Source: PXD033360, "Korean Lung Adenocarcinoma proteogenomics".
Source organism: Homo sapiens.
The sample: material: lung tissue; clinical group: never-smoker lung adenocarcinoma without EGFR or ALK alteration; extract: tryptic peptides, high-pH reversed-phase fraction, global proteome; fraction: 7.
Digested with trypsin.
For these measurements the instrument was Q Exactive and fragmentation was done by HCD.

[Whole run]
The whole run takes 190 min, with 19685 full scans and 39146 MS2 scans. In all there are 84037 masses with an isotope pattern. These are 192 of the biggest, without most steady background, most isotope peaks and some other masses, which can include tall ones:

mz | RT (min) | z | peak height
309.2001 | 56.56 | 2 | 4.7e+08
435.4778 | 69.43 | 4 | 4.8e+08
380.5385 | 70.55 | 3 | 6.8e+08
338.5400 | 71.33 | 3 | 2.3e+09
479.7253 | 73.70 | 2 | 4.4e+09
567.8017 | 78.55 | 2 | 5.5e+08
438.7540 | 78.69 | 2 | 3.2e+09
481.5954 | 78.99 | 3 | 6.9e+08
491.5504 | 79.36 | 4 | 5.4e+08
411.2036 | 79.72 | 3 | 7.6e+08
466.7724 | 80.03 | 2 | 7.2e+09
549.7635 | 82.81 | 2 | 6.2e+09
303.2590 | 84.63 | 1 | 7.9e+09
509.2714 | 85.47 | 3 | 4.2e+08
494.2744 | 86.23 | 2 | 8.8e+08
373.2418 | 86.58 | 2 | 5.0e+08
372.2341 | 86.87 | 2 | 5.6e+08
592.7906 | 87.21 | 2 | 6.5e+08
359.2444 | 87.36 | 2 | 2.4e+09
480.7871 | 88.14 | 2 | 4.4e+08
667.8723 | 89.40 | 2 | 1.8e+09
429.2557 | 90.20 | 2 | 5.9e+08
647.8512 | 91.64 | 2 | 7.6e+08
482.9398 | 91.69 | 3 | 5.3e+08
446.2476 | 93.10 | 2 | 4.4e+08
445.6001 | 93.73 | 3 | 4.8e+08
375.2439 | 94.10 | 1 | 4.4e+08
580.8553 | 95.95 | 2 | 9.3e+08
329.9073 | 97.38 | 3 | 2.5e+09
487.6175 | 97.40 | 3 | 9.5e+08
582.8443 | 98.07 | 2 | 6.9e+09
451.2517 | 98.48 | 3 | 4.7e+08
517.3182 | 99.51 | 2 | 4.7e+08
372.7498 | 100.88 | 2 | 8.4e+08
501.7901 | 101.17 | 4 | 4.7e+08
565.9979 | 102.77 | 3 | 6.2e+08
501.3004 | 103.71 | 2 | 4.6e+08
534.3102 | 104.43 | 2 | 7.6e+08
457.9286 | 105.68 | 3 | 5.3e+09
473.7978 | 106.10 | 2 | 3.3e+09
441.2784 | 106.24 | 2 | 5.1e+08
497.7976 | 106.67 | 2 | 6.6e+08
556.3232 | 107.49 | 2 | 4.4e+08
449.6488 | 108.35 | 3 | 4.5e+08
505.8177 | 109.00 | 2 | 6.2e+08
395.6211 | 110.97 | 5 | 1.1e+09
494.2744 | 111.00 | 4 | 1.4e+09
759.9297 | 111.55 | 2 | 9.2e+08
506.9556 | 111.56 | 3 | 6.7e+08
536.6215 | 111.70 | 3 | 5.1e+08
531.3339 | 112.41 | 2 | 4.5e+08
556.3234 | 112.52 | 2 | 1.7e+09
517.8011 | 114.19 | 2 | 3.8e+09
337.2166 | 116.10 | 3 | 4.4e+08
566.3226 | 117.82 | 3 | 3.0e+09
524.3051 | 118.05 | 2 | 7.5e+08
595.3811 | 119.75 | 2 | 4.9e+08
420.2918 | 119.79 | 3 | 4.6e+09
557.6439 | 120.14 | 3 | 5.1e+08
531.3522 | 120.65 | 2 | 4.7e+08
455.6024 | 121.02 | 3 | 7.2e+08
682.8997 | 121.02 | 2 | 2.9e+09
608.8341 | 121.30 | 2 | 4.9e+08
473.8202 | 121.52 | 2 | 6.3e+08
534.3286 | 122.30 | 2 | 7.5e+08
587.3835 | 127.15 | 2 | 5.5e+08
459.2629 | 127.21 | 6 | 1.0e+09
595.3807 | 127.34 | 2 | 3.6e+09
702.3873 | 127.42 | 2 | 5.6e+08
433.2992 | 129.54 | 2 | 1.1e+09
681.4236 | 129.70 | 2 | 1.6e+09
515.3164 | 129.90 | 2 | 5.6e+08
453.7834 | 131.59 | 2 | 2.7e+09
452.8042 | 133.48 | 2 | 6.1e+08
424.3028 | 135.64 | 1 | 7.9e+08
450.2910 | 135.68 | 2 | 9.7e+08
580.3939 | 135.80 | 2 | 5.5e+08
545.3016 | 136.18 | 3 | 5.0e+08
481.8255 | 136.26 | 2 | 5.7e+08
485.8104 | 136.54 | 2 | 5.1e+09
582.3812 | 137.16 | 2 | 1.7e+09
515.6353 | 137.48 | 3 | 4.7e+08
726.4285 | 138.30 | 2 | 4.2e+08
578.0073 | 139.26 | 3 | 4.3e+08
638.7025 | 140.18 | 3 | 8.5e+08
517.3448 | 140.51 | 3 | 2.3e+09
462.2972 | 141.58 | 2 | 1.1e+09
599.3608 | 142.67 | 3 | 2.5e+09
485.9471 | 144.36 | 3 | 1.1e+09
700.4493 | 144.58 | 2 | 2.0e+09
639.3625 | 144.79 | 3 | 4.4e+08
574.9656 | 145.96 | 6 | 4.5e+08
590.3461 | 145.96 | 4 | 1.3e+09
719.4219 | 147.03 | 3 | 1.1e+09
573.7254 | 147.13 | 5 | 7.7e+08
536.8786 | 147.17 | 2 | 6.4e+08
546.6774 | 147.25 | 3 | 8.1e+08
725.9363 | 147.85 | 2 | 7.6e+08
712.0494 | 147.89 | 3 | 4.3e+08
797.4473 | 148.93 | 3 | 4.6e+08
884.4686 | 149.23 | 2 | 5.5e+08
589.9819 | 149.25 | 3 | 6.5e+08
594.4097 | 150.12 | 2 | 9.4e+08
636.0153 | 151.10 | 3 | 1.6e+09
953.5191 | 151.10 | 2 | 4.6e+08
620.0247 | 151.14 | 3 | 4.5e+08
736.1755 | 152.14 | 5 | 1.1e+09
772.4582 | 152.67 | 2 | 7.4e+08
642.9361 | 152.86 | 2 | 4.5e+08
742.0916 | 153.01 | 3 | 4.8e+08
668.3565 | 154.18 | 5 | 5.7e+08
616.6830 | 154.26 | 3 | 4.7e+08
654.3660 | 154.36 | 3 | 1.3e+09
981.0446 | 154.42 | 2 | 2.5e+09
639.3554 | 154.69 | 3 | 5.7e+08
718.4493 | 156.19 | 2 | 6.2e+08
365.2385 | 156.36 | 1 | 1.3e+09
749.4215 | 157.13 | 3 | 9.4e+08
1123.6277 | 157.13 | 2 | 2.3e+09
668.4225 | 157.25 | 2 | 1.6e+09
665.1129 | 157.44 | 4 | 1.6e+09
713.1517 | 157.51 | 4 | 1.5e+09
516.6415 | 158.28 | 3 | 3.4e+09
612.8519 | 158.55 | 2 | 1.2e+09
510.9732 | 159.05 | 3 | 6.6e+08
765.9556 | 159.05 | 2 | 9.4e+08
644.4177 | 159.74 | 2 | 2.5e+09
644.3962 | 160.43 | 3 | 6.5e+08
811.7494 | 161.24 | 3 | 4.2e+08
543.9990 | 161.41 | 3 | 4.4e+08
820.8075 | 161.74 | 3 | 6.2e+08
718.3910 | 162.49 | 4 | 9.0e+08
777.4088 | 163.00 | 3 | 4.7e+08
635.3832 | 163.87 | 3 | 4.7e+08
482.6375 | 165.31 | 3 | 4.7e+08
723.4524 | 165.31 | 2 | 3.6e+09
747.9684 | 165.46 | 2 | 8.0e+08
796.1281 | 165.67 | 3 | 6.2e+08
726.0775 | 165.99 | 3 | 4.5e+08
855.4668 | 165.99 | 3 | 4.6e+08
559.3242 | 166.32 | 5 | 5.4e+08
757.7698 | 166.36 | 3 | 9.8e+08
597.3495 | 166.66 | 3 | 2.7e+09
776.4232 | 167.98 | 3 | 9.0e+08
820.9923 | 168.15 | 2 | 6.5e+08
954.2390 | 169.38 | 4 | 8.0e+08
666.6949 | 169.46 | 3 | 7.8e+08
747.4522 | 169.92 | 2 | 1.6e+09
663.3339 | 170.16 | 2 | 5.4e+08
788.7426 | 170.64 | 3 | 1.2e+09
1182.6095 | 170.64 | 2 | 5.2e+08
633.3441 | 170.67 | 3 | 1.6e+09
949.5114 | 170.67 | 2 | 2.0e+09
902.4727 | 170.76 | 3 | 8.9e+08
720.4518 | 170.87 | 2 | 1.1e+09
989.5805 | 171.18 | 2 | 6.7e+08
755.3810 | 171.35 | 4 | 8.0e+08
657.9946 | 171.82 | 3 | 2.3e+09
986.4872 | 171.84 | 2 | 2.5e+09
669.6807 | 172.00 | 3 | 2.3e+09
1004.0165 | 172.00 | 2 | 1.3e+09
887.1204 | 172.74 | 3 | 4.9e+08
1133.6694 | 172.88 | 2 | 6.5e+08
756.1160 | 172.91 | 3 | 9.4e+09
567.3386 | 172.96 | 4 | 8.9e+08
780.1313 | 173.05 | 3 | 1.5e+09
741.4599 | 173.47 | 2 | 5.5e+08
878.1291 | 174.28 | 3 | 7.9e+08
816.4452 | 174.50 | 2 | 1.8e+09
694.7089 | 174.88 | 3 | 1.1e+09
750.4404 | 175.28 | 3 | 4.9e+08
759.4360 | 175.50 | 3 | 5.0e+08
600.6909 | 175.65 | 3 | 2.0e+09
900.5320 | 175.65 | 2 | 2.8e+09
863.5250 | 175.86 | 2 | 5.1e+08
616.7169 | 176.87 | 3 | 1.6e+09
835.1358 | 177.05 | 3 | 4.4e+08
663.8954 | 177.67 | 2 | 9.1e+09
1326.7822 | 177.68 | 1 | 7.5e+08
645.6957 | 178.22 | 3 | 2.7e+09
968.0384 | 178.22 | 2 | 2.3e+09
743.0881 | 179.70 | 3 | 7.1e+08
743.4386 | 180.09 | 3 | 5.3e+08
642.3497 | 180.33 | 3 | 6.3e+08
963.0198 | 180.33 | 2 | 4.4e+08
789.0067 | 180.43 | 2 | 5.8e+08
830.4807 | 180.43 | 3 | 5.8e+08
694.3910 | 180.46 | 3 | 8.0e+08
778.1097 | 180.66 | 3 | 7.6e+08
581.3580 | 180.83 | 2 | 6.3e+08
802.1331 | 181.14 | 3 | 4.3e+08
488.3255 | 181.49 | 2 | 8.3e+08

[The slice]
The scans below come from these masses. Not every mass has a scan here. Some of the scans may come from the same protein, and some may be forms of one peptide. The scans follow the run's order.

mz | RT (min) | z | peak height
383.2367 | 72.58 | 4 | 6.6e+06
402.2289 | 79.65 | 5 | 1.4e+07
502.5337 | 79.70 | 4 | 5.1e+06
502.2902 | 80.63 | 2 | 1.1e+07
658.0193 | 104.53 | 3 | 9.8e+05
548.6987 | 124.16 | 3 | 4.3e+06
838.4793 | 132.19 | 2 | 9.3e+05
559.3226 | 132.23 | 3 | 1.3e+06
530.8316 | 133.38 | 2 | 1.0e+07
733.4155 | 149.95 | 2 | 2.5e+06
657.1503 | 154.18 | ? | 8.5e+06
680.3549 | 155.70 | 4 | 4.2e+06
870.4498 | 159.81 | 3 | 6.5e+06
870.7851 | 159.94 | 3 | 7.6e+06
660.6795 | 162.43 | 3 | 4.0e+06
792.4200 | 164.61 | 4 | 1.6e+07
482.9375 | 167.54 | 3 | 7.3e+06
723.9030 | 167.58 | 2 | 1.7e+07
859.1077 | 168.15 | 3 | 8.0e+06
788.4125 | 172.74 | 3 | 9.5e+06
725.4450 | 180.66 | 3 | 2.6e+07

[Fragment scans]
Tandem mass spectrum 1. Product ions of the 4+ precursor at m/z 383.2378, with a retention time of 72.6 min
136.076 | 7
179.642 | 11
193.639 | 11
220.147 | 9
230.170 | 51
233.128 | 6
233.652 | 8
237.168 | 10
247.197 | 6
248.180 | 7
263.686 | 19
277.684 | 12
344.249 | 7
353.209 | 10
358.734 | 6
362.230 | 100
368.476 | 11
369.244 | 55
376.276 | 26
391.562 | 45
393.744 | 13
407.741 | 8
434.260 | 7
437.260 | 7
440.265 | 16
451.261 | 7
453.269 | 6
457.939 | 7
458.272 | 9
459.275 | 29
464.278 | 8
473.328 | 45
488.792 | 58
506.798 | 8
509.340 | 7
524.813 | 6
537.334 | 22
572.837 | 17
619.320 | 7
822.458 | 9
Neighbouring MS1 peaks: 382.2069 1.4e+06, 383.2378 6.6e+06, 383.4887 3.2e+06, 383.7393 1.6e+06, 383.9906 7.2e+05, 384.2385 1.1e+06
Best hit: (tmt)-RPAPYSRPK(tmt)
Certainty: 0.99
Protein: THO complex subunit 4 (ALYREF, Q86V81)
Ions assigned: imm. Y at 136.076, b(1)++ at 193.639, tag ion at 230.170, b(2)-NH3++ at 233.652, y(2)++ at 237.168, b(3)++ at 277.684, b(7)+++ at 353.209, y(4)++ at 358.734, y(1) at 376.276, b(5)++ at 407.741, y(5)++ at 440.265, b(6)++ at 451.261, y(2) at 473.328, y(6)++ at 488.792, b(3)-NH3 at 537.334, y(8)++ at 572.837

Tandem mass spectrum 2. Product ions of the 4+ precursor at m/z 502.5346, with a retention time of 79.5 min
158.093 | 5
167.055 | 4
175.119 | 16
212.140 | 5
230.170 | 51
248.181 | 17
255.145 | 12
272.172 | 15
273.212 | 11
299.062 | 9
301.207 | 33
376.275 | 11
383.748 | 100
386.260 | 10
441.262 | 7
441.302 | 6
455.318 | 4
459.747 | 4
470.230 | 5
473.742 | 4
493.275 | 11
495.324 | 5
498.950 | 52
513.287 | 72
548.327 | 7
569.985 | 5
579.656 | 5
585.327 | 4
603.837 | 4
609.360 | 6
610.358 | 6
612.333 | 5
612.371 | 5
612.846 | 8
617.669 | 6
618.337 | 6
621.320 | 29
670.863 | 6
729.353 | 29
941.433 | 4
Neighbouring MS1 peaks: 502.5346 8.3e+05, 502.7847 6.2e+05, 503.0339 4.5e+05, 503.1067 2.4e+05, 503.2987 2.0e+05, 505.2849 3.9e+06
Best hit: (tmt)-APDNRETLDHK(tmt)PR
Certainty: 0.99
Protein: Dolichyl-diphosphooligosaccharide--protein glycosyltransferase subunit STT3B (STT3B, Q8TCJ2)
Ions assigned: y(1)-NH3 at 158.093, y(1) at 175.119, tag ion at 230.170, y(2)-NH3 at 255.145, y(2) at 272.172, a(1) at 273.212, b(1) at 301.207, y(4)++ at 383.748, y(5)++ at 441.262, int(K(tmt)P) at 455.318, int(HK(tmt)) at 495.324, y(10)+++ at 498.950, b(3) at 513.287, y(7)++ at 548.327, y(8)-H2O++ at 603.837, y(8)++ at 612.846, b(9)++ at 621.320

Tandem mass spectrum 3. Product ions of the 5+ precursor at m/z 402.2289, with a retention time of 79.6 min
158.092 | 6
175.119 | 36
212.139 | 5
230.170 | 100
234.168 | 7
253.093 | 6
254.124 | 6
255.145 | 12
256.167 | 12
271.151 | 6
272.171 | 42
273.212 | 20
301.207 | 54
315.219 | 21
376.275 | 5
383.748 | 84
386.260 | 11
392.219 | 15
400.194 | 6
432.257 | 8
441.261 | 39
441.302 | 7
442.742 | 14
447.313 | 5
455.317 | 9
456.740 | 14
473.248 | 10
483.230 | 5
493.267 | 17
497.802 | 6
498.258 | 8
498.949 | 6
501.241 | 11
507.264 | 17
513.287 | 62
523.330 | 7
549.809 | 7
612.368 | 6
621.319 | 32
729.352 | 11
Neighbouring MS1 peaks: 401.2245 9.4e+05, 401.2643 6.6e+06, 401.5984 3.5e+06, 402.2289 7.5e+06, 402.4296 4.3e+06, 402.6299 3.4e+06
The same neutral mass as scan 2, in a different charge state and at about the same time. Recurring here: scan 2's b(1), b(3), b(9)++, y(1), y(2), y(4)++, y(5)++ and y(10)+++.
Best hit: (tmt)-APDNRETLDHK(tmt)PR
Certainty: 0.99
Protein: Dolichyl-diphosphooligosaccharide--protein glycosyltransferase subunit STT3B (STT3B, Q8TCJ2)
Ions assigned: y(1)-NH3 at 158.092, y(1) at 175.119, tag ion at 230.170, int(DH) at 253.093, y(2)-NH3 at 255.145, y(4)+++ at 256.167, int(NR) at 271.151, y(2) at 272.171, a(1) at 273.212, b(1) at 301.207, y(3)++ at 315.219, y(4)++ at 383.748, b(5)++ at 392.219, int(NRE) at 400.194, y(5)-H2O++ at 432.257, y(5)++ at 441.261, int(K(tmt)P) at 455.317, b(6)++ at 456.740, int(PDNR) at 483.230, y(6)++ at 497.802, b(7)-H2O++ at 498.258, y(10)+++ at 498.949, int(NRET) at 501.241, b(7)++ at 507.264, b(3) at 513.287, b(9)++ at 621.319

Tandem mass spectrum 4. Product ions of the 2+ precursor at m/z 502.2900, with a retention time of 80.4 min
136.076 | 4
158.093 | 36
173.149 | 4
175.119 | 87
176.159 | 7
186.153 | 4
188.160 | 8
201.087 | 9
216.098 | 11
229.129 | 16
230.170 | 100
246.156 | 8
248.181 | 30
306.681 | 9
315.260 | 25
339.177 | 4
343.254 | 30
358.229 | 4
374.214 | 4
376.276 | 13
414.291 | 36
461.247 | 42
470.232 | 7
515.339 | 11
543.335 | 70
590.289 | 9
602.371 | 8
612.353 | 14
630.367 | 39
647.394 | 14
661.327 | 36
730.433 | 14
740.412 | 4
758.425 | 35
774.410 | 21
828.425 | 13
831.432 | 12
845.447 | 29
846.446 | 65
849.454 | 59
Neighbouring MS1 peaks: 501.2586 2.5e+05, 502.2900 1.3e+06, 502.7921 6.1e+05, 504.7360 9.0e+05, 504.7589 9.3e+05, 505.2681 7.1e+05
Best hit: (tmt)-LAESQAR
Certainty: 0.99
Protein: Biogenesis of lysosome-related organelles complex 1 subunit 3 (BLOC1S3, Q6QNY0)
Ions assigned: y(1)-NH3 at 158.093, y(1) at 175.119, int(AE) at 201.087, int(SQ) at 216.098, y(2)-NH3 at 229.129, tag ion at 230.170, y(2) at 246.156, a(1) at 315.260, b(1) at 343.254, y(3) at 374.214, b(2) at 414.291, y(4) at 461.247, a(3) at 515.339, b(3) at 543.335, y(5) at 590.289, a(4) at 602.371, b(4)-H2O at 612.353, b(4) at 630.367, y(6) at 661.327, a(5) at 730.433, b(5)-H2O at 740.412, b(5) at 758.425

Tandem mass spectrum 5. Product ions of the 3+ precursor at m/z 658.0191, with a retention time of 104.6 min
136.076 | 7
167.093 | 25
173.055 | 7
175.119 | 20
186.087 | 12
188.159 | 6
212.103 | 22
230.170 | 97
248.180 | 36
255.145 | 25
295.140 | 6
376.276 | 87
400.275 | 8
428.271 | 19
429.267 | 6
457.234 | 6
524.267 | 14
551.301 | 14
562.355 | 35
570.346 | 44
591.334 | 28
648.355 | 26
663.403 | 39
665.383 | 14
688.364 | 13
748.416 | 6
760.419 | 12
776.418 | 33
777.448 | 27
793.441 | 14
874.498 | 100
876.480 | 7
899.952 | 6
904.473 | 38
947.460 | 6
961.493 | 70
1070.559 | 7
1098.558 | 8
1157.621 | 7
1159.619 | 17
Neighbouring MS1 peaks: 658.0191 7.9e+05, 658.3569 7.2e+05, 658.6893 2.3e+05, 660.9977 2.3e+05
Best hit: (tmt)-PTYGQQGHPNTWK(tmt)
Certainty: 0.99
Protein: Lipoma-preferred partner (LPP, Q93052)
Ions assigned: imm. Y at 136.076, int(GQ) at 186.087, int(PN) at 212.103, tag ion at 230.170, y(1) at 376.276, a(2) at 400.275, b(2) at 428.271, y(2) at 562.355, b(3) at 591.334, b(4) at 648.355, y(3) at 663.403, a(5) at 748.416, y(4)-NH3 at 760.419, b(5) at 776.418, y(4) at 777.448, y(5) at 874.498, a(6) at 876.480, b(6) at 904.473, b(7) at 961.493, a(8) at 1070.559, b(8) at 1098.558

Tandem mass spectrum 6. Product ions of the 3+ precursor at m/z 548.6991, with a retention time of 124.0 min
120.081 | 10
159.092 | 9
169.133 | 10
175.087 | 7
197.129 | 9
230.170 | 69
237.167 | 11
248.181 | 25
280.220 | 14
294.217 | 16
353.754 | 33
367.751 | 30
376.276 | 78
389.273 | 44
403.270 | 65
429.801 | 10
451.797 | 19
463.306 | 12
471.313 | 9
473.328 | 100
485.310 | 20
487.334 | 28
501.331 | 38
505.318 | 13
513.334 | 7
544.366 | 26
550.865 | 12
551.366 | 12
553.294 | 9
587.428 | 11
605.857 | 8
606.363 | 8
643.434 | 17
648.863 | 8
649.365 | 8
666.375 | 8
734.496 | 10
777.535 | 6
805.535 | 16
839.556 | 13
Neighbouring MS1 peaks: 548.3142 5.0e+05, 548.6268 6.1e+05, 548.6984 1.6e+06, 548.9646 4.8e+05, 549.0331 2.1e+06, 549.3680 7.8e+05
Best hit: (tmt)-K(tmt)FAPVVAPK(tmt)
Certainty: 0.99
Protein: Lipoma-preferred partner (LPP, Q93052)
Ions assigned: imm. F at 120.081, int(PV-CO) at 169.133, int(PV) at 197.129, tag ion at 230.170, y(2)++ at 237.167, b(1)++ at 294.217, b(2)++ at 367.751, y(1) at 376.276, b(3)++ at 403.270, b(4)++ at 451.797, y(2) at 473.328, b(5)++ at 501.331, y(3) at 544.366, b(6)++ at 550.865, b(6)++ isotope at 551.366, b(1) at 587.428, y(4) at 643.434, b(2) at 734.496, a(3) at 777.535, b(3) at 805.535, y(6) at 839.556

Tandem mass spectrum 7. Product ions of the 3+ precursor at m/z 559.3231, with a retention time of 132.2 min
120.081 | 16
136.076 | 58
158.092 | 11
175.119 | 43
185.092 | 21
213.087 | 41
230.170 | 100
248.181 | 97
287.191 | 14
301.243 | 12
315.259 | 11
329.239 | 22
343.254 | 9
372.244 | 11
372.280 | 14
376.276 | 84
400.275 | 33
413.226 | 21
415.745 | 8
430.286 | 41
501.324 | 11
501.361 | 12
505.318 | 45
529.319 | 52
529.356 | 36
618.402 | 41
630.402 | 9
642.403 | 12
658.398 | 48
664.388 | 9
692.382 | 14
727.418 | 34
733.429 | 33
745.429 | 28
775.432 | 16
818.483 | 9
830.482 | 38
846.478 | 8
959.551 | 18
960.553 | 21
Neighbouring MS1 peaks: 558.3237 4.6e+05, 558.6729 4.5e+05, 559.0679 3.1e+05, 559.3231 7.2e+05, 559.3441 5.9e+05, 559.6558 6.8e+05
Best hit: (tmt)-VTVESTPDLEK(tmt)
Certainty: 0.99
Protein: Ensconsin (MAP7, Q14244)
Ions assigned: int(PD-CO) at 185.092, int(PD) at 213.087, tag ion at 230.170, a(1) at 301.243, b(1) at 329.239, y(1) at 376.276, y(5)++ at 415.745, b(2) at 430.286, a(3) at 501.361, y(2) at 505.318, b(3) at 529.356, y(3) at 618.402, a(4) at 630.402, b(4) at 658.398, b(5)-H2O at 727.418, y(4) at 733.429, b(5) at 745.429, a(6) at 818.483, y(5) at 830.482, b(6) at 846.478

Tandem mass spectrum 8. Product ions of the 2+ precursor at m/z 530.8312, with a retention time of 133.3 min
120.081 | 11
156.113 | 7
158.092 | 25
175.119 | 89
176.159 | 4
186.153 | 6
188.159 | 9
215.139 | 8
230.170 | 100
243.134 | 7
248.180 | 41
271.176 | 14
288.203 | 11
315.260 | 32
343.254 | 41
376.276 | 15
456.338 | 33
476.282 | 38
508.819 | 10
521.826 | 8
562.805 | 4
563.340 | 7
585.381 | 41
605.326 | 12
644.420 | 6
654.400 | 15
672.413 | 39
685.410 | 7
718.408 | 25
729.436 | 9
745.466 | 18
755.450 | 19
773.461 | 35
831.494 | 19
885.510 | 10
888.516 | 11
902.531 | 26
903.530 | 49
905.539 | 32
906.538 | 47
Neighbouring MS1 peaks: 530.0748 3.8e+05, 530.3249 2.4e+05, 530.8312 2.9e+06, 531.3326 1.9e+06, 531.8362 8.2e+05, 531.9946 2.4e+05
Best hit: (tmt)-LLESTLR
Certainty: 0.99
Protein: Huntingtin (HTT, P42858)
Ions assigned: y(1)-NH3 at 158.092, y(1) at 175.119, int(TL) at 215.139, tag ion at 230.170, int(LE) at 243.134, y(2)-NH3 at 271.176, y(2) at 288.203, a(1) at 315.260, b(1) at 343.254, b(2) at 456.338, y(4) at 476.282, precursor-H2O++ at 521.826, b(3) at 585.381, y(5) at 605.326, a(4) at 644.420, b(4)-H2O at 654.400, b(4) at 672.413, y(6) at 718.408, a(5) at 745.466, b(5)-H2O at 755.450, b(5) at 773.461

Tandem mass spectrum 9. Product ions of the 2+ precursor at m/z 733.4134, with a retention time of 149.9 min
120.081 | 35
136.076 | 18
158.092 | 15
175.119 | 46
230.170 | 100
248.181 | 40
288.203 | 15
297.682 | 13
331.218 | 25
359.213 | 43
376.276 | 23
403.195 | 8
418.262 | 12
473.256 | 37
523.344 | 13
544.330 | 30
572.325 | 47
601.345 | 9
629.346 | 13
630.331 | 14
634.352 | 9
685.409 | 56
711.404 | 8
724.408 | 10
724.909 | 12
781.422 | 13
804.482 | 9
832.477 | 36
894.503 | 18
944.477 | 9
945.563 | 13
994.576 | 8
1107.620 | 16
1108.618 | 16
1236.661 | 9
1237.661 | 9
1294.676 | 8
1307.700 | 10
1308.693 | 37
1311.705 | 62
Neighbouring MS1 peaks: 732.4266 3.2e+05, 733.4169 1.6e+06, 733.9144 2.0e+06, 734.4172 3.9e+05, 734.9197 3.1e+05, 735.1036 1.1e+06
Best hit: (tmt)-ENVLFLTSGTR
Certainty: 0.99
Protein: Ensconsin (MAP7, Q14244)
Ions assigned: imm. F at 120.081, y(1)-NH3 at 158.092, y(1) at 175.119, tag ion at 230.170, a(1) at 331.218, b(1) at 359.213, y(4)-NH3 at 403.195, b(2) at 473.256, a(3) at 544.330, b(3) at 572.325, y(6) at 634.352, b(4) at 685.409, precursor-H2O++ at 724.408, precursor-NH3++ at 724.909, y(7) at 781.422, a(5) at 804.482, b(5) at 832.477, y(8) at 894.503, b(6) at 945.563, y(10) at 1107.620, y(10) isotope at 1108.618

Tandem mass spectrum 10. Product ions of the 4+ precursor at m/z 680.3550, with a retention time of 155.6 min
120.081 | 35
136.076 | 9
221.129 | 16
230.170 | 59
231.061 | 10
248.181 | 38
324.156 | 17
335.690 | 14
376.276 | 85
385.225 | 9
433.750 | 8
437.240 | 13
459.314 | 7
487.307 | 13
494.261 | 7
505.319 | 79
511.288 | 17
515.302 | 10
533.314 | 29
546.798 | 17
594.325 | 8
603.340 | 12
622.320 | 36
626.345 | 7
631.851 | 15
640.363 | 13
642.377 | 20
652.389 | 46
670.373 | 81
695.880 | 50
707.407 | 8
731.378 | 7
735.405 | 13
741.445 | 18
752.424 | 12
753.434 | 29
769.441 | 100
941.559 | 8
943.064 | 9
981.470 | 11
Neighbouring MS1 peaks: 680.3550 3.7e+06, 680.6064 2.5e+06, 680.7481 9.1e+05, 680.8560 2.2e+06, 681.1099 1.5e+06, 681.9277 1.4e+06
Best hit: (tmt)-TTTHVPPELGQIMDSETFEK(tmt)
Certainty: 0.99
Protein: CAAX prenyl protease 1 homolog (ZMPSTE24, O75844)
Ions assigned: imm. F at 120.081, tag ion at 230.170, int(PPE) at 324.156, b(4)++ at 335.690, y(1) at 376.276, b(5)++ at 385.225, b(6)++ at 433.750, int(PPEL) at 437.240, y(2)-H2O at 487.307, int(PPELG) at 494.261, y(2) at 505.319, b(3)-H2O at 515.302, b(3) at 533.314, b(8)++ at 546.798, b(9)++ at 603.340, int(PPELGQ) at 622.320, b(10)++ at 631.851, a(4) at 642.377, y(3) at 652.389, b(4) at 670.373, b(11)++ at 695.880, a(5) at 741.445, b(12)++ at 752.424, y(4) at 753.434, b(5) at 769.441

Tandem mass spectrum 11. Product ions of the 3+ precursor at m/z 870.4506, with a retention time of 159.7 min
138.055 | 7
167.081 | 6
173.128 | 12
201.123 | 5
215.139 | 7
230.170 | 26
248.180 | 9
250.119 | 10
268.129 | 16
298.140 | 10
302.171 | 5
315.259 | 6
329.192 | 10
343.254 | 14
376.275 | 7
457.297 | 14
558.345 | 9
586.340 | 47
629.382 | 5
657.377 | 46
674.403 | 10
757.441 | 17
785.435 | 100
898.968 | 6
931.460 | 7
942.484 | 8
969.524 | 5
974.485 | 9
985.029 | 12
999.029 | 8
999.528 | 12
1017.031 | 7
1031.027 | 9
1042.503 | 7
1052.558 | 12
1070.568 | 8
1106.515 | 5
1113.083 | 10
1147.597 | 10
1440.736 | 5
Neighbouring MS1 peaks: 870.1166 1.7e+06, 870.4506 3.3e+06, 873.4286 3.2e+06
Best hit: (tmt)-LNEAQPSTIATSM(ox)RDSLIDSLT via the M+1 peak
Certainty: 0.90
Protein: Eukaryotic translation initiation factor 6 (EIF6, P56537)
Ions assigned: int(SL-CO) at 173.128, int(SL) at 201.123, y(2)-H2O at 215.139, tag ion at 230.170, y(3)-H2O at 302.171, a(1) at 315.259, b(1) at 343.254, b(2) at 457.297, a(3) at 558.345, b(3) at 586.340, a(4) at 629.382, b(4) at 657.377, a(5) at 757.441, b(5) at 785.435, b(7) at 969.524, b(16)++ at 974.485, b(17)++ at 1031.027, b(8)-H2O at 1052.558, b(8) at 1070.568

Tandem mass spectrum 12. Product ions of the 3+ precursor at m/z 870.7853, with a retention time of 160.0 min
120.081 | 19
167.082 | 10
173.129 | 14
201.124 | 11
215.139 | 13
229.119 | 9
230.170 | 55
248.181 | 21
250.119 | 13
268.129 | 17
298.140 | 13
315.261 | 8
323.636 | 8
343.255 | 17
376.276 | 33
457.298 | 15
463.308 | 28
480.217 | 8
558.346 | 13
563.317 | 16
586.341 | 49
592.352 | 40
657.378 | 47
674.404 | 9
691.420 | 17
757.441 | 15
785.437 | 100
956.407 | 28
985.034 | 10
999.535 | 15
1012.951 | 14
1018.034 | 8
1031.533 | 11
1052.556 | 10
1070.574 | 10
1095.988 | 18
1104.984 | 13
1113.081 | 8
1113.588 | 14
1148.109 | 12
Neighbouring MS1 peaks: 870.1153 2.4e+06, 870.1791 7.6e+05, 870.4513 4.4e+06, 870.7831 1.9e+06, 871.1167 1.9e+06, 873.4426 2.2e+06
Best hit: (tmt)-LNEAQPSTIATSM(ox)RDSLIDSLT via the M+2 peak
Certainty: 0.90
Protein: Eukaryotic translation initiation factor 6 (EIF6, P56537)
Ions assigned: y(2)-H2O at 215.139, tag ion at 230.170, a(1) at 315.261, b(1) at 343.255, b(2) at 457.298, a(3) at 558.346, b(3) at 586.341, b(4) at 657.378, a(5) at 757.441, b(5) at 785.437, b(8)-H2O at 1052.556, b(8) at 1070.574

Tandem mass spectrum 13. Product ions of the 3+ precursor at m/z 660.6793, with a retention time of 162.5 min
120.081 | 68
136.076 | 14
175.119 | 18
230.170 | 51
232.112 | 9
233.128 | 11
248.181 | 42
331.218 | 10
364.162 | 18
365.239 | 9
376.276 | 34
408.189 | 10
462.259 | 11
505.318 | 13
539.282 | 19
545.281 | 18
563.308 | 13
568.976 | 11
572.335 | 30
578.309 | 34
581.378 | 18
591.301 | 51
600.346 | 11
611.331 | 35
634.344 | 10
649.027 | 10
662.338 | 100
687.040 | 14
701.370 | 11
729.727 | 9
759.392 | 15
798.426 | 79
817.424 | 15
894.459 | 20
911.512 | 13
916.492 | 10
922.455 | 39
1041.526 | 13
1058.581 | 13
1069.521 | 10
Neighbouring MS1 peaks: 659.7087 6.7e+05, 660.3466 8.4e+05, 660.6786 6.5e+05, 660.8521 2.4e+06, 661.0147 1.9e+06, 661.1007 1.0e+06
Best hit: (tmt)-TMEAPYFLPEHIFR
Certainty: 0.99
Protein: Protein EFR3 homolog A (EFR3A, Q14156)
Ions assigned: imm. F at 120.081, imm. Y at 136.076, y(1) at 175.119, tag ion at 230.170, b(1) at 331.218, int(PEH) at 364.162, b(2) at 462.259, a(3) at 563.308, y(4) at 572.335, b(3) at 591.301, a(4) at 634.344, b(4) at 662.338, y(5) at 701.370, b(5) at 759.392, y(6) at 798.426, b(13)-H2O++ at 894.459, y(7) at 911.512, b(6) at 922.455, a(7) at 1041.526, y(8) at 1058.581, b(7) at 1069.521

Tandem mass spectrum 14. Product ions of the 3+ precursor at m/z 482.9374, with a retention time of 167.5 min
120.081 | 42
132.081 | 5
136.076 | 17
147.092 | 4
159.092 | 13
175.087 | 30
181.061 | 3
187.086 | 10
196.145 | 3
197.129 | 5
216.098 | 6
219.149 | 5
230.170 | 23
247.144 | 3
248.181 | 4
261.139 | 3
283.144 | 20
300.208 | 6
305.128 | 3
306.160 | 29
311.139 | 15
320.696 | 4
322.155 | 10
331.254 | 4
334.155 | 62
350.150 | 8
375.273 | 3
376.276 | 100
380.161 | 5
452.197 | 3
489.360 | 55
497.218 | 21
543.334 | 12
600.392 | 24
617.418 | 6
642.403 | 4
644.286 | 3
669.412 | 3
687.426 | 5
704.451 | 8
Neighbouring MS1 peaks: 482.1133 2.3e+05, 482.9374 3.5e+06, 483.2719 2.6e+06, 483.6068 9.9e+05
Best hit: FWYFVSQLK(tmt)
Certainty: 0.99
Protein: Large ribosomal subunit protein eL20 (RPL18A, Q02543)
Ions assigned: imm. F at 120.081, imm. Y at 136.076, imm. W at 159.092, int(SQ) at 216.098, int(FV-CO) at 219.149, tag ion at 230.170, int(FV) at 247.144, int(YF-CO) at 283.144, a(2) at 306.160, int(YF) at 311.139, int(WY-CO) at 322.155, b(2) at 334.155, int(WY) at 350.150, y(1) at 376.276, y(2) at 489.360, b(3) at 497.218, y(3)-NH3 at 600.392, y(3) at 617.418, b(4) at 644.286, y(4)-NH3 at 687.426, y(4) at 704.451

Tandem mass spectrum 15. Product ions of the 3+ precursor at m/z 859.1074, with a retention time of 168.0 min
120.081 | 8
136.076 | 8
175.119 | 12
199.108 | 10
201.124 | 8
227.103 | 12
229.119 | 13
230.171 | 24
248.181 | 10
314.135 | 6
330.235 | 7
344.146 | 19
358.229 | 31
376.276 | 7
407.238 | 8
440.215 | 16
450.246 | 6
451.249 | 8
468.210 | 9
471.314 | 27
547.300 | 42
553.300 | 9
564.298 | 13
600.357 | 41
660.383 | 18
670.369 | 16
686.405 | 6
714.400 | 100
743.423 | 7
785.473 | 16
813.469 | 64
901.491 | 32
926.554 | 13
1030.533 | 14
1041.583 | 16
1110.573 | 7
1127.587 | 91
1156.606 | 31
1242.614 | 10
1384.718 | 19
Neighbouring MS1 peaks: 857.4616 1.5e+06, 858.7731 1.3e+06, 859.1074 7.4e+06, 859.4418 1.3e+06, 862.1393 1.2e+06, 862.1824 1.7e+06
Best hit: (tmt)-QLENVLDDLDPESAM(ox)LPAGFR
Certainty: 0.90
Protein: Tropomodulin-2 (TMOD2, Q9NZR1)
Ions assigned: imm. F at 120.081, y(1) at 175.119, int(PE-CO) at 199.108, int(LD-CO) at 201.124, int(PE) at 227.103, int(LD) at 229.119, tag ion at 230.171, int(PES) at 314.135, a(1) at 330.235, int(LDD) at 344.146, b(1) at 358.229, y(4) at 450.246, b(2) at 471.314, y(5) at 547.300, b(3) at 600.357, y(6) at 660.383, a(4) at 686.405, b(4) at 714.400, y(7)-CH4SO at 743.423, a(5) at 785.473, b(5) at 813.469, y(9)-CH4SO at 901.491, b(6) at 926.554, y(10)-CH4SO at 1030.533, b(7) at 1041.583, y(11)-CH4SO at 1127.587, b(8) at 1156.606, y(12)-CH4SO at 1242.614, b(10) at 1384.718

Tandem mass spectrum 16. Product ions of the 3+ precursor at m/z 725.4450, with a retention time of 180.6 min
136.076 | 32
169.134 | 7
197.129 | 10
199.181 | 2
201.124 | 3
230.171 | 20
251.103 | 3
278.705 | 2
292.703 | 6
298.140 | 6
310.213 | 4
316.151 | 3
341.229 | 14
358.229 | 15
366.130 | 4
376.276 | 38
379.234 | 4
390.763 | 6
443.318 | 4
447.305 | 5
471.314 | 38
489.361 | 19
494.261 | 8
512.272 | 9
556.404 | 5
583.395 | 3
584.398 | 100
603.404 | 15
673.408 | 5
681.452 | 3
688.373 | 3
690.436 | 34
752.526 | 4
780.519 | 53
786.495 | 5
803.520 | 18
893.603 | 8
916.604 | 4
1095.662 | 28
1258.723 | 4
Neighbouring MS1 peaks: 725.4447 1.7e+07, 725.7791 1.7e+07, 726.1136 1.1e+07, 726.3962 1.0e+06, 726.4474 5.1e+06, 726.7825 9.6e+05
Best hit: (tmt)-QLIPVISDYLLSNLK(tmt)
Certainty: 0.99
Protein: Huntingtin (HTT, P42858)
Ions assigned: imm. Y at 136.076, int(PV-CO) at 169.134, int(PV) at 197.129, int(IS) at 201.124, tag ion at 230.171, int(ISD-H2O) at 298.140, int(IPV) at 310.213, int(ISD) at 316.151, b(1) at 358.229, int(SDY) at 366.130, y(1) at 376.276, a(2) at 443.318, b(2) at 471.314, y(2) at 489.361, int(PVISD) at 512.272, a(3) at 556.404, b(3) at 584.398, y(3) at 603.404, y(4)-NH3 at 673.408, b(4) at 681.452, y(4) at 690.436, a(5) at 752.526, b(5) at 780.519, y(5)-NH3 at 786.495, y(5) at 803.520, b(6) at 893.603, y(6) at 916.604, b(8) at 1095.662, b(9) at 1258.723

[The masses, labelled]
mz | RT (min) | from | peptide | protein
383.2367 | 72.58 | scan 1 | (tmt)-RPAPYSRPK(tmt) | ALYREF
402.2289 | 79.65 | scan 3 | (tmt)-APDNRETLDHK(tmt)PR | STT3B
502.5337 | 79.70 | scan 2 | (tmt)-APDNRETLDHK(tmt)PR | STT3B
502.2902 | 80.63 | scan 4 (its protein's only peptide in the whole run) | (tmt)-LAESQAR | BLOC1S3 (rests on one peptide)
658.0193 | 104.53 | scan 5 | (tmt)-PTYGQQGHPNTWK(tmt) | LPP
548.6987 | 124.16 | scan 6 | (tmt)-K(tmt)FAPVVAPK(tmt) | LPP
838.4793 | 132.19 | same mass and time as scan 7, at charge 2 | (tmt)-VTVESTPDLEK(tmt) | MAP7
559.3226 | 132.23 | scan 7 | (tmt)-VTVESTPDLEK(tmt) | MAP7
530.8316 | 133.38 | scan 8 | (tmt)-LLESTLR | HTT
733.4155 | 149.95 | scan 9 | (tmt)-ENVLFLTSGTR | MAP7
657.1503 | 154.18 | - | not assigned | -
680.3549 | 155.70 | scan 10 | (tmt)-TTTHVPPELGQIMDSETFEK(tmt) | ZMPSTE24
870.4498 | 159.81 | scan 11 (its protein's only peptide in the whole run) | (tmt)-LNEAQPSTIATSM(ox)RDSLIDSLT via the M+1 peak | EIF6 (rests on one peptide)
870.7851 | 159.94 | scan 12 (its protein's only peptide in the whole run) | (tmt)-LNEAQPSTIATSM(ox)RDSLIDSLT via the M+2 peak | EIF6 (rests on one peptide)
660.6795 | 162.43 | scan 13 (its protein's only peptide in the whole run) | (tmt)-TMEAPYFLPEHIFR | EFR3A (rests on one peptide)
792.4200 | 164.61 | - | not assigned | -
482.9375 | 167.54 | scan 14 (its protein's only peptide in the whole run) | FWYFVSQLK(tmt) | RPL18A (rests on one peptide)
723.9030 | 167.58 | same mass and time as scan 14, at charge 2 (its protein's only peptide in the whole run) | FWYFVSQLK(tmt) | RPL18A (rests on one peptide)
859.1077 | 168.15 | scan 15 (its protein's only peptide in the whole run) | (tmt)-QLENVLDDLDPESAM(ox)LPAGFR | TMOD2 (rests on one peptide)
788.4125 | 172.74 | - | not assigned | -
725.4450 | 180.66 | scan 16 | (tmt)-QLIPVISDYLLSNLK(tmt) | HTT

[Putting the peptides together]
- Scans 5 and 6: 2 peptides of Lipoma-preferred partner (LPP, Q93052). These scans cover residues 44-52 and 315-327 of its 612 residues.
- Scans 7 and 9: 2 peptides of Ensconsin (MAP7, Q14244). These scans cover residues 301-311 and 668-678 of its 749 residues.
- Scans 8 and 16: 2 peptides of Huntingtin (HTT, P42858). These scans cover residues 2766-2772 and 2801-2815 of its 3142 residues.